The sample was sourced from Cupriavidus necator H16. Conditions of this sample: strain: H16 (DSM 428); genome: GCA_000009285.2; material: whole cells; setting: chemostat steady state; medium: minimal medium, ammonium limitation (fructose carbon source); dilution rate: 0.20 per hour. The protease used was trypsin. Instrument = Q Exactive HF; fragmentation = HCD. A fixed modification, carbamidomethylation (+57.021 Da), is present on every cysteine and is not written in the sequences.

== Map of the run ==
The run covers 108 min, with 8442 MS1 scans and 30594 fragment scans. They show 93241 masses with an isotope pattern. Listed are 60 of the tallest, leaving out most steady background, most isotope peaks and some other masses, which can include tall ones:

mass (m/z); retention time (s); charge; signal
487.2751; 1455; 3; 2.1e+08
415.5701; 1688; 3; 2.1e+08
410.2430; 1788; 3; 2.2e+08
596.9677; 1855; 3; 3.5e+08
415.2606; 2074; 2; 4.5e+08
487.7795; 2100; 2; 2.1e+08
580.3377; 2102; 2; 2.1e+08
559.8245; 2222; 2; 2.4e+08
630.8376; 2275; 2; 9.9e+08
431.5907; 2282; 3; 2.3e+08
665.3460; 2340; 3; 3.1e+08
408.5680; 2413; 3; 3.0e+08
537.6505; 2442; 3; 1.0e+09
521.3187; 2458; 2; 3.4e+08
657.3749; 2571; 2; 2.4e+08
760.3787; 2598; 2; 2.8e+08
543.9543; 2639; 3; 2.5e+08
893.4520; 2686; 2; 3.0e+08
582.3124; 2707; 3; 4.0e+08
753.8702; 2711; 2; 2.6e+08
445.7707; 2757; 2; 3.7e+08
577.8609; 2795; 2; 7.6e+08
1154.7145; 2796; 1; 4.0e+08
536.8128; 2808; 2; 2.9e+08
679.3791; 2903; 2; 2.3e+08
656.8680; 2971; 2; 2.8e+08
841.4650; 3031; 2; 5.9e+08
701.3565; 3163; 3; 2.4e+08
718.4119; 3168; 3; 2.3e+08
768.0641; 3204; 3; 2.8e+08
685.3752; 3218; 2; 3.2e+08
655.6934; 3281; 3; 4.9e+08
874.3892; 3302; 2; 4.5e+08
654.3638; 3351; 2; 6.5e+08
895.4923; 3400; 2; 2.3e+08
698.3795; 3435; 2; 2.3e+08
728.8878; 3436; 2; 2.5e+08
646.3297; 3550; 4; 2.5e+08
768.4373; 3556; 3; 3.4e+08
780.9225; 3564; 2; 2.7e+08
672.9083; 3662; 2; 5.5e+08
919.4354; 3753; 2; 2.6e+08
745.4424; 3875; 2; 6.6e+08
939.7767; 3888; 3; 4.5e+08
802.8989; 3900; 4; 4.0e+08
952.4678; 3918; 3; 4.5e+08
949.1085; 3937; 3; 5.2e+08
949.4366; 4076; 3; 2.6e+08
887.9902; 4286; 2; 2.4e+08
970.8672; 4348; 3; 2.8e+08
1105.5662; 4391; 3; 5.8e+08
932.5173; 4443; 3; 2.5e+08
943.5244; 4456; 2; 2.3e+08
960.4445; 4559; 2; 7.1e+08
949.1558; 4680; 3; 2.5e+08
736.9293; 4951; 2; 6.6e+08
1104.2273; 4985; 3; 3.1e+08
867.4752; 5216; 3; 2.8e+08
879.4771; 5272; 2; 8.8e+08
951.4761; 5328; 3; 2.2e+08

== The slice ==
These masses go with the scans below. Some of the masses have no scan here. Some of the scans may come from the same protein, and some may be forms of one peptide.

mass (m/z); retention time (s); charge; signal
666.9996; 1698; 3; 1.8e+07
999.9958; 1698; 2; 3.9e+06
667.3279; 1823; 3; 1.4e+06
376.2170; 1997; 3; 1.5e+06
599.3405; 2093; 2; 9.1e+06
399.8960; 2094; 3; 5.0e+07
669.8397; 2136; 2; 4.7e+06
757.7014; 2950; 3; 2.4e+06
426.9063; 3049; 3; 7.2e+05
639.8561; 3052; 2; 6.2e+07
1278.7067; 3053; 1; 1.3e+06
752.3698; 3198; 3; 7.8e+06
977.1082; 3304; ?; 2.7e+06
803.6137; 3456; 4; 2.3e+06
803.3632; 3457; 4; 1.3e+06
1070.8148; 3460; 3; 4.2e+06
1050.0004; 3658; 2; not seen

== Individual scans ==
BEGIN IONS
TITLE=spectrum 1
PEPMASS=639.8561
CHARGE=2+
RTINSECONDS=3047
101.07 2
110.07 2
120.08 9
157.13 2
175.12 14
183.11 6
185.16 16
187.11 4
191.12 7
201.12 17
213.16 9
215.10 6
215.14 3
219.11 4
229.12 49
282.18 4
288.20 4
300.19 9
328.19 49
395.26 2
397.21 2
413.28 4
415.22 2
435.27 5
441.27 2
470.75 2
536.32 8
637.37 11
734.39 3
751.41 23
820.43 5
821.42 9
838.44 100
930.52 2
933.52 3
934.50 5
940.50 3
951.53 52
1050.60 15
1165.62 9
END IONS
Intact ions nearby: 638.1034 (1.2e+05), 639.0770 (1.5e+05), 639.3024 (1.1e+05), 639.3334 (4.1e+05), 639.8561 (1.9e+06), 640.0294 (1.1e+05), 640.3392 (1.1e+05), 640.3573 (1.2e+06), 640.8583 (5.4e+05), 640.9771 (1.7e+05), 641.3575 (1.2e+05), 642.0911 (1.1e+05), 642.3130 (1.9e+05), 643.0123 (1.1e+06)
Likeliest peptide: LDVLSNTTFLR (99%)
Assigned peaks: 838.44: y7, 951.53: y8, 328.19: b3, 229.12: b2, 751.41: y6, 201.12: a2, 185.16: int VL-CO, 1050.60: y9, 175.12: y1, 637.37: y5, 821.42: y7-NH3, 120.08: Imm-F, 1165.62: y10, 213.16: int VL, 300.19: a3, 536.32: y4, 215.10: int DV, 435.27: y3, 820.43: y7-H2O, 934.50: y8-NH3, 187.11: int DV-CO, 288.20: y2, 413.28: a4, 933.52: y8-H2O, 734.39: y6-NH3, 441.27: b4, 415.22: int DVLS

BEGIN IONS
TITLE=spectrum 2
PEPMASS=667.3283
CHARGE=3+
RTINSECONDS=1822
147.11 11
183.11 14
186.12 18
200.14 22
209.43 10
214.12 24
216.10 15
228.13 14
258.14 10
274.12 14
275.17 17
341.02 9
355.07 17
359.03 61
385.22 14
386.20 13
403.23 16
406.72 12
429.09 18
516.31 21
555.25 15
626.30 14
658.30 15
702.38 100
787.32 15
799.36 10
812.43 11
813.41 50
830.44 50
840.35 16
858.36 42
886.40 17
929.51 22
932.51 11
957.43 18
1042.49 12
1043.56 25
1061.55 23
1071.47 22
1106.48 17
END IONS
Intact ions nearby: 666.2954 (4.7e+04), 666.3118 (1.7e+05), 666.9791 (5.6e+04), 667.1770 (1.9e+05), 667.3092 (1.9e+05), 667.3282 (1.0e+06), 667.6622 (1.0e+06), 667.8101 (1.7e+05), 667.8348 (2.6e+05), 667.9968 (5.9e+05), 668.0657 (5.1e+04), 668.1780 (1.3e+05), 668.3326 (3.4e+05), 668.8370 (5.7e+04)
Likeliest peptide: ASN[Deamidated]QAGEAGAVNVQGEIQQK (80%) or ASNQ[Deamidated]AGEAGAVNVQGEIQQK (5%) or anything else (15%)
The peaks do not settle the modification site.
Assigned peaks (top candidate): 702.38: y6, 813.41: y7-NH3, 830.44: y7, 858.36: b10, 1043.56: y9, 214.12: int VN, 929.51: y8, 200.14: int VQ-CO, 1071.47: b12, 516.31: y4, 186.12: int VN-CO, 957.43: b11, 275.17: y2, 840.35: b10-H2O, 403.23: y3, 787.32: b9, 228.13: int VQ, 385.22: y3-H2O, 386.20: y3-NH3, 406.72: y7-H2O^2, 812.43: y7-H2O, 147.11: y1, 258.14: y2-NH3

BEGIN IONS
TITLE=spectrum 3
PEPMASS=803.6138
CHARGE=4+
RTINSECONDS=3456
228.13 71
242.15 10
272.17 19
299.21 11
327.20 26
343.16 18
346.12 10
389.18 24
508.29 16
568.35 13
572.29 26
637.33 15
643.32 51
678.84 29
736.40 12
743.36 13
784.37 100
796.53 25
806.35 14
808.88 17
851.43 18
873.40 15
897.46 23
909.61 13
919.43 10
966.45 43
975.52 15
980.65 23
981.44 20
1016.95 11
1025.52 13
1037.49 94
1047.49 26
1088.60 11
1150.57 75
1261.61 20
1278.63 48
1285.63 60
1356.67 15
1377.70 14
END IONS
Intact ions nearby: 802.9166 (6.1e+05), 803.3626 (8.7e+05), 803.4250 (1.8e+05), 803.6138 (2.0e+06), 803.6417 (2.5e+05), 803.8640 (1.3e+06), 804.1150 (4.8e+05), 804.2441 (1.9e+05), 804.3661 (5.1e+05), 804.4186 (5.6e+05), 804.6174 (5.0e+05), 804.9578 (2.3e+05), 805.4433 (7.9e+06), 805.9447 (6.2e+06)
Likeliest peptide: VNEWGGYLAGMASEEMEAPYQIPDHYPR as its M+1 isotope (99%)
Assigned peaks: 784.37: y6, 1285.63: y10, 643.32: y10^2, 678.84: y11^2, 572.29: y4, 1047.49: b10, 389.18: int PYQ, 897.46: y7, 981.44: y16^2, 272.17: y2, 343.16: b3, 808.88: y13^2, 873.40: y14^2, 1356.67: y11, 806.35: b7, 1025.52: y8, 743.36: y12^2, 1016.95: y17^2, 919.43: b8, 242.15: int QI, 346.12: int SEE

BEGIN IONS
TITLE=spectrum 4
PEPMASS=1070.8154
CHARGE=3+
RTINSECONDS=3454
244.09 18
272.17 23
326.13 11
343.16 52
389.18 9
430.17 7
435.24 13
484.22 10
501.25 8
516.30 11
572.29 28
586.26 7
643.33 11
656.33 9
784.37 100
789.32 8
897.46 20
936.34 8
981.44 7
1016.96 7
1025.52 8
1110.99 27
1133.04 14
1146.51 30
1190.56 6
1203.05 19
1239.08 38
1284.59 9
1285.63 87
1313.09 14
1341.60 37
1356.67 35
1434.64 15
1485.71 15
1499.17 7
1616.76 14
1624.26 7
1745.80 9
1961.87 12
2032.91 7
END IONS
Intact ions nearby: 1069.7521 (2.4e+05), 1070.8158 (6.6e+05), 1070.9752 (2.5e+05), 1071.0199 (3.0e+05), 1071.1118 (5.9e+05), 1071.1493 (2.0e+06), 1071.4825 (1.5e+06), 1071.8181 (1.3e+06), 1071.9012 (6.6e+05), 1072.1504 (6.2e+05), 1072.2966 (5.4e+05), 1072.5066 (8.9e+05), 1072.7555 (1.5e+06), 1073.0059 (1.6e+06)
Likeliest peptide: VNEWGGYLAGMASEEMEAPYQIPDHYPR (99%)
Assigned peaks: 784.37: y6, 1285.63: y10, 343.16: b3, 1341.60: y24^2, 1356.67: y11, 1146.51: y20^2, 572.29: y4, 1110.99: y19^2, 272.17: y2, 897.46: y7, 1203.05: y21^2, 244.09: int NE, 1434.64: y25^2, 1485.71: y12, 1616.76: y13, 1313.09: y23^2, 435.24: y3, 1961.87: y16, 326.13: b3-NH3, 643.33: y10^2, 1284.59: y22^2, 1745.80: y14, 389.18: int PYQ, 1025.52: y8, 789.32: b7-NH3, 430.17: int NEW, 1016.96: y17^2, 586.26: b5, 2032.91: y17, 981.44: y16^2, 1499.17: y26^2

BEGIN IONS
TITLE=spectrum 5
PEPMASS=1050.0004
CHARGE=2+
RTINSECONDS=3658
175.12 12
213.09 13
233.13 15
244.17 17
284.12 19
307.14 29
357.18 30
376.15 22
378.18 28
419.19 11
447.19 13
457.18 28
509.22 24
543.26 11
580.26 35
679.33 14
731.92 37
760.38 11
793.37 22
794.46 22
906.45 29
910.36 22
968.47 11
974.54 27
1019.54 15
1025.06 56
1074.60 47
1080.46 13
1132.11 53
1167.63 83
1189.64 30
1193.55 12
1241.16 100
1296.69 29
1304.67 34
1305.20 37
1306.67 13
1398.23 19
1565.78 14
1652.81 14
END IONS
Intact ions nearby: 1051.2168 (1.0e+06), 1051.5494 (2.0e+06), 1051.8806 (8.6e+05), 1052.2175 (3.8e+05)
Likeliest peptide: YPDASGGFN[Deamidated]GLILNVAMACK (99%)
Assigned peaks: 580.26: y5, 1304.67: y12, 1189.64: y11, 307.14: y2, 906.45: y8, 378.18: y3, 509.22: y4, 376.15: b3, 793.37: y7, 910.36: b9, 284.12: int PDA, 233.13: a2, 1019.54: y9, 1652.81: y16, 1565.78: y15, 679.33: y6, 447.19: b4, 1080.46: b11, 1193.55: b12, 968.47: y19^2, 419.19: a4

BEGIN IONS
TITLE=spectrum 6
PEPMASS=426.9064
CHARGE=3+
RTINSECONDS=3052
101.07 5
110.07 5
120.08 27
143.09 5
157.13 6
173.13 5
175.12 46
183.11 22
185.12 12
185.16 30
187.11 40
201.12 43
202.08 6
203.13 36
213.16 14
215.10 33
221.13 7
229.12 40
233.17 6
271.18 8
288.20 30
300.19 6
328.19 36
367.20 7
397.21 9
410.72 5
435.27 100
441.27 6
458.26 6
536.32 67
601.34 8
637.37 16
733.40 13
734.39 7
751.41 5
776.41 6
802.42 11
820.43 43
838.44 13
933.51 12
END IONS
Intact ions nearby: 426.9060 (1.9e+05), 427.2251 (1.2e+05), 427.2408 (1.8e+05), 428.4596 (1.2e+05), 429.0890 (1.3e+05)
Same neutral mass as scan 1, at another charge and at about the same time. Recurring here: scan 1's b4, y1, y2, y3, y4, y5, y6 and y7.
Likeliest peptide: LDVLSNTTFLR (99%)
Assigned peaks: 435.27: y3, 536.32: y4, 175.12: y1, 201.12: a2, 820.43: y7-H2O, 229.12: b2, 187.11: int DV-CO, 328.19: b3, 215.10: int DV, 288.20: y2, 185.16: int VL-CO, 120.08: Imm-F, 637.37: y5, 213.16: int VL, 838.44: y7, 733.40: y6-H2O, 933.51: y8-H2O, 271.18: y2-NH3, 367.20: y6-H2O^2, 300.19: a3, 202.08: int SN, 441.27: b4, 751.41: y6, 410.72: y7-H2O^2

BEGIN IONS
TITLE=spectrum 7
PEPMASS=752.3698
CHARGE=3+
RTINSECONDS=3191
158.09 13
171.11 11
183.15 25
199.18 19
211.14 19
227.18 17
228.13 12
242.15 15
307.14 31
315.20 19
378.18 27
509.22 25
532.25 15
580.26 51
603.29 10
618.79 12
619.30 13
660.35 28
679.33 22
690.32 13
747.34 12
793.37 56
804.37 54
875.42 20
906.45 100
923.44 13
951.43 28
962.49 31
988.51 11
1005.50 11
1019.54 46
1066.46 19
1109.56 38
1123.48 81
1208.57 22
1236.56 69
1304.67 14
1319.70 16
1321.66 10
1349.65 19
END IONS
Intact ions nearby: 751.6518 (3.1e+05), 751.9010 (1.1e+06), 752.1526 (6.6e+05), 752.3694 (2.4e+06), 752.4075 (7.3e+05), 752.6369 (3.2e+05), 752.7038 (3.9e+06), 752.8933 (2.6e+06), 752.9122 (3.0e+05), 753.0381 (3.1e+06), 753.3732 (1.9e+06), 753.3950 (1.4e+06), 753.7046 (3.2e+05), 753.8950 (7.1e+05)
Against scan 5, this peptide measures about 156.10 Da heavier. The peaks in common include that scan's y3, y4, y5, y6, y7, y8, y9 and y12. Moved by the same mass: scan 5's b3 to 532.25 (b4 here), b4 to 603.29 (b5 here), b9 to 1066.46 (b10 here), b11 to 1236.56 (b12 here), b12 to 1349.65 (b13 here).
Likeliest peptide: RYPDASGGFN[Deamidated]GLILNVAMACK (99%)
Assigned peaks: 906.45: y8, 1123.48: b11, 1236.56: b12, 793.37: y7, 804.37: b8, 580.26: y5, 1019.54: y9, 307.14: y2, 951.43: b9, 378.18: y3, 509.22: y4, 1208.57: a12, 679.33: y6, 1349.65: b13, 199.18: int LI-CO, 1066.46: b10, 227.18: int LI, 532.25: b4, 1304.67: y12, 923.44: a9, 690.32: b6, 228.13: int LN, 618.79: b12^2, 747.34: b7, 171.11: int GL, 1321.66: a13, 603.29: b5

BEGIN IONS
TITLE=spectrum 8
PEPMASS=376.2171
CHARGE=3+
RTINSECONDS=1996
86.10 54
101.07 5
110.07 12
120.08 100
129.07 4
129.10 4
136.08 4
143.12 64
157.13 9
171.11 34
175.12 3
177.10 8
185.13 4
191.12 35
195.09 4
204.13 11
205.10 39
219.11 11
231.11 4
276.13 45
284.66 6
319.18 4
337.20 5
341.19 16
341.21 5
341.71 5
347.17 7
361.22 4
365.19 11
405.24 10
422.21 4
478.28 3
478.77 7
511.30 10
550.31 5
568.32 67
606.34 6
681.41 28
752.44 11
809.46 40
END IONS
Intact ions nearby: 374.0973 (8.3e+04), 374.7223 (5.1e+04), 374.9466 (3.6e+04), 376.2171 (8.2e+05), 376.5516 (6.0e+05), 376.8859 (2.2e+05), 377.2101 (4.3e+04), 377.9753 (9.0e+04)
Likeliest peptide: VAFGALGGLHGK (99%)
Assigned peaks: 120.08: Imm-F, 568.32: y6, 143.12: a2, 86.10: Imm-L/I, 276.13: int AFG, 809.46: y9, 205.10: int FG, 191.12: int AF-CO, 171.11: b2, 681.41: y7, 341.19: y3, 110.07: Imm-H, 219.11: int AF, 204.13: y2, 365.19: int GGLH, 752.44: y8, 511.30: y5, 405.24: y9^2, 157.13: int AL-CO, 177.10: int FG-CO, 347.17: int AFGA, 478.77: y10^2, 284.66: y6^2, 101.07: int GA-CO, 341.21: y7^2, 129.10: y1-H2O, 129.07: int GA, 185.13: int AL, 195.09: int HG

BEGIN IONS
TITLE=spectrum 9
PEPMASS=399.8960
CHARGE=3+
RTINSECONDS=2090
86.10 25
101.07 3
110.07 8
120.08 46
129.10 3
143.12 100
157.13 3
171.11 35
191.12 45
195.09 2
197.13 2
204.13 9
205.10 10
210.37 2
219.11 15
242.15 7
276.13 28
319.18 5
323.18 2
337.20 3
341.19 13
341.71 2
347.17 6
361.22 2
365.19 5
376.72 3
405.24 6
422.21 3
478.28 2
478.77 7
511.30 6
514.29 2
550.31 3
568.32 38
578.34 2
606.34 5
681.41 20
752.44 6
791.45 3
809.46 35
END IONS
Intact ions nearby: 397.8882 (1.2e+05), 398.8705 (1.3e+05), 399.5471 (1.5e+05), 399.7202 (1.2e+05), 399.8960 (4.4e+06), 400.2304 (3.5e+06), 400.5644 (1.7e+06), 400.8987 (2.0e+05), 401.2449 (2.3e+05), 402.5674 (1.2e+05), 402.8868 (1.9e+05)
Compared with scan 8, the neutral mass is about 71.04 Da heavier. The peaks in common include that scan's y3, y5, y6, y7, y8, y9, y9^2 and y10^2. Moved by the same mass, divided by the ion's charge: that scan's b2 to 242.15 (b3 here), y7^2 to 376.72 (y8^2 here).
Likeliest peptide: AVAFGALGGLHGK (99%)
Assigned peaks: 143.12: a2, 120.08: Imm-F, 191.12: int AF-CO, 568.32: y6, 809.46: y9, 171.11: b2, 276.13: int AFG, 86.10: Imm-L/I, 681.41: y7, 219.11: int AF, 341.19: y3, 205.10: int FG, 204.13: y2, 110.07: Imm-H, 242.15: b3, 478.77: y10^2, 752.44: y8, 405.24: y9^2, 511.30: y5, 347.17: int AFGA, 365.19: int GGLH, 129.10: y1-H2O, 376.72: y8^2, 514.29: y11^2, 323.18: y3-H2O, 195.09: int HG

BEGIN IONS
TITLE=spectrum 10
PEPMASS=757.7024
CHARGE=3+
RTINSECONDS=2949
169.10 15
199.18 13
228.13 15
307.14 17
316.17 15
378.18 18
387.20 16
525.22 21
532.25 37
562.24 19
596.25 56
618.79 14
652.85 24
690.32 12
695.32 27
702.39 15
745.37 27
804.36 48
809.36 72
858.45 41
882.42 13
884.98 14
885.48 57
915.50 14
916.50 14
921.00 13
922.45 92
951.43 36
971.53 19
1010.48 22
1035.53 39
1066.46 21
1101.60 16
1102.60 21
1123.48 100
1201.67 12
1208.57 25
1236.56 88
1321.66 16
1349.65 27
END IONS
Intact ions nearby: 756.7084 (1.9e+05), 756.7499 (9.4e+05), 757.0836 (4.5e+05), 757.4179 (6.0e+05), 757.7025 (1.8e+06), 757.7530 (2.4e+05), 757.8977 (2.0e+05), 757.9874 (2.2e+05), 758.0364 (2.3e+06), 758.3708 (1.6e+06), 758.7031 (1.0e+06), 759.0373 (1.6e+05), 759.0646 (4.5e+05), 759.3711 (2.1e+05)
Relative to scan 7, this peptide measures about 16.00 Da heavier. Recurring here: that scan's b9, b10, b11, b12, b12^2, b13, y2 and y3. Moved by the same mass: scan 7's y4 to 525.22, y5 to 596.25, y6 to 695.32, y7 to 809.36, y8 to 922.45.
Likeliest peptide: RYPDASGGFN[Deamidated]GLILNVAM[Oxidation]ACK (99%)
Assigned peaks: 1123.48: b11, 922.45: y8, 1236.56: b12, 809.36: y7, 596.25: y5, 804.36: b8, 858.45: y8-CH4SO, 1035.53: y9, 532.25: b4, 951.43: b9, 1349.65: b13, 745.37: y7-CH4SO, 695.32: y6, 1208.57: a12, 525.22: y4, 1066.46: b10, 971.53: y9-CH4SO, 562.24: b11^2, 378.18: y3, 307.14: y2, 1321.66: a13, 228.13: int LN, 618.79: b12^2, 690.32: b6

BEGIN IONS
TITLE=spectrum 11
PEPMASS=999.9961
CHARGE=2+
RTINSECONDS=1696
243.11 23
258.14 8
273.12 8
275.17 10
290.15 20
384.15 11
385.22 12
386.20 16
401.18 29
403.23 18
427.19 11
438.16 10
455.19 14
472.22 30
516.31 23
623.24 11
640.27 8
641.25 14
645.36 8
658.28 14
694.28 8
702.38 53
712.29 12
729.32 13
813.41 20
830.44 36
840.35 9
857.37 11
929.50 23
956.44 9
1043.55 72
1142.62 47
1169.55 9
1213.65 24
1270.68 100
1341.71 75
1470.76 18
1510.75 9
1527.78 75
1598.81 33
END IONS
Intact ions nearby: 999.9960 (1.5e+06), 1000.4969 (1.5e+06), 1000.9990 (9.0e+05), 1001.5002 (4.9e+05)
Likeliest peptide: ASNQAGEAGAVNVQGEIQQK (99%)
Assigned peaks: 1270.68: y12, 1341.71: y13, 1527.78: y15, 1043.55: y9, 702.38: y6, 1142.62: y10, 830.44: y7, 1598.81: y16, 472.22: b5, 401.18: b4, 1213.65: y11, 516.31: y4, 243.11: int NQ, 929.50: y8, 813.41: y7-NH3, 1470.76: y14, 403.23: y3, 386.20: y3-NH3, 455.19: b5-NH3, 641.25: b7-NH3, 658.28: b7, 729.32: b8, 385.22: y3-H2O, 712.29: b8-NH3, 384.15: b4-NH3, 857.37: b10, 275.17: y2, 956.44: b11, 1510.75: y15-NH3, 840.35: b10-NH3, 1169.55: b13, 645.36: y5, 273.12: b3, 258.14: y2-NH3, 640.27: b7-H2O

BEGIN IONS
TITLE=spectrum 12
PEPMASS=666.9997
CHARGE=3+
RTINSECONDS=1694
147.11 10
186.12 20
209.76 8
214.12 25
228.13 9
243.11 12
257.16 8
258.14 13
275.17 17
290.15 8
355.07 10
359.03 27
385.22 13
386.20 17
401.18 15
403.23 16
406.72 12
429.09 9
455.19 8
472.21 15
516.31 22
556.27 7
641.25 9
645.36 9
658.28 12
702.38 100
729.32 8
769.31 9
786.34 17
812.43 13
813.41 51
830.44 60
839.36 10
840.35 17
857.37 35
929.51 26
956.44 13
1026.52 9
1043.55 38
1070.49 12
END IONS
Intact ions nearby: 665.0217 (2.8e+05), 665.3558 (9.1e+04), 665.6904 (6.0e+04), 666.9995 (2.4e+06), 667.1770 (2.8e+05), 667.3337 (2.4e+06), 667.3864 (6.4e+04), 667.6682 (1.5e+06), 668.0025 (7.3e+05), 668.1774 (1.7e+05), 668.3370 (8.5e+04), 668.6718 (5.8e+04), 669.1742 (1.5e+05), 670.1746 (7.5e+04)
The same neutral mass as scan 11, at another charge and at about the same time. Recurring here: that scan's y2, y3, y4, y5, y6, y7, y8 and y9.
Likeliest peptide: ASNQAGEAGAVNVQGEIQQK (99%)
Assigned peaks: 702.38: y6, 830.44: y7, 813.41: y7-NH3, 1043.55: y9, 857.37: b10, 929.51: y8, 214.12: int VN, 516.31: y4, 186.12: int VN-CO, 275.17: y2, 386.20: y3-NH3, 840.35: b10-NH3, 786.34: b9, 403.23: y3, 472.21: b5, 401.18: b4, 956.44: b11, 258.14: y2-NH3, 812.43: y7-H2O, 385.22: y3-H2O, 243.11: int NQ, 1070.49: b12, 406.72: y7-H2O^2, 658.28: b7, 839.36: b10-H2O, 147.11: y1, 645.36: y5, 641.25: b7-NH3, 228.13: int VQ, 1026.52: y9-NH3, 769.31: b9-NH3, 729.32: b8, 257.16: y2-H2O, 455.19: b5-NH3

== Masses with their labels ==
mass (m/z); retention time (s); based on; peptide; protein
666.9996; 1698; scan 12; ASNQAGEAGAVNVQGEIQQK; fbp2
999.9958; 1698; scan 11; ASNQAGEAGAVNVQGEIQQK; fbp2
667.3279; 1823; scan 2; ASN[Deamidated]QAGEAGAVNVQGEIQQK (site uncertain); fbp2
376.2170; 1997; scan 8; VAFGALGGLHGK; fbp2 (or a close relative)
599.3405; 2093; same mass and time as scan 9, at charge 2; AVAFGALGGLHGK; fbp2 (or a close relative)
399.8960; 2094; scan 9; AVAFGALGGLHGK; fbp2 (or a close relative)
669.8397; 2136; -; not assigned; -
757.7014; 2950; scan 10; RYPDASGGFN[Deamidated]GLILNVAM[Oxidation]ACK; fbp2 (or a close relative)
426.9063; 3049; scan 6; LDVLSNTTFLR; fbp2 (or a close relative)
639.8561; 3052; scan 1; LDVLSNTTFLR; fbp2 (or a close relative)
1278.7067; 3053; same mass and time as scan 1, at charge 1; LDVLSNTTFLR; fbp2 (or a close relative)
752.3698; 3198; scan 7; RYPDASGGFN[Deamidated]GLILNVAMACK; fbp2 (or a close relative)
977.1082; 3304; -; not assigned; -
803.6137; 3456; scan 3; VNEWGGYLAGMASEEMEAPYQIPDHYPR as its M+1 isotope; fbp2
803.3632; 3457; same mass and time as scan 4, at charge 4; VNEWGGYLAGMASEEMEAPYQIPDHYPR; fbp2
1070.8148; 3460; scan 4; VNEWGGYLAGMASEEMEAPYQIPDHYPR; fbp2
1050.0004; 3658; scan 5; YPDASGGFN[Deamidated]GLILNVAMACK; fbp2 (or a close relative)

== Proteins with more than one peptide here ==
- Scans 1, 2, 3, 4, 5, 6, 7, 8, 9, 10, 11 and 12: 7 peptides of Fructose-1,6-bisphosphatase class 1 2 (fbp2, P19911). These scans cover residues 19-39 and 44-115 of its 364 residues. 5 of the peptides could also come from a close relative.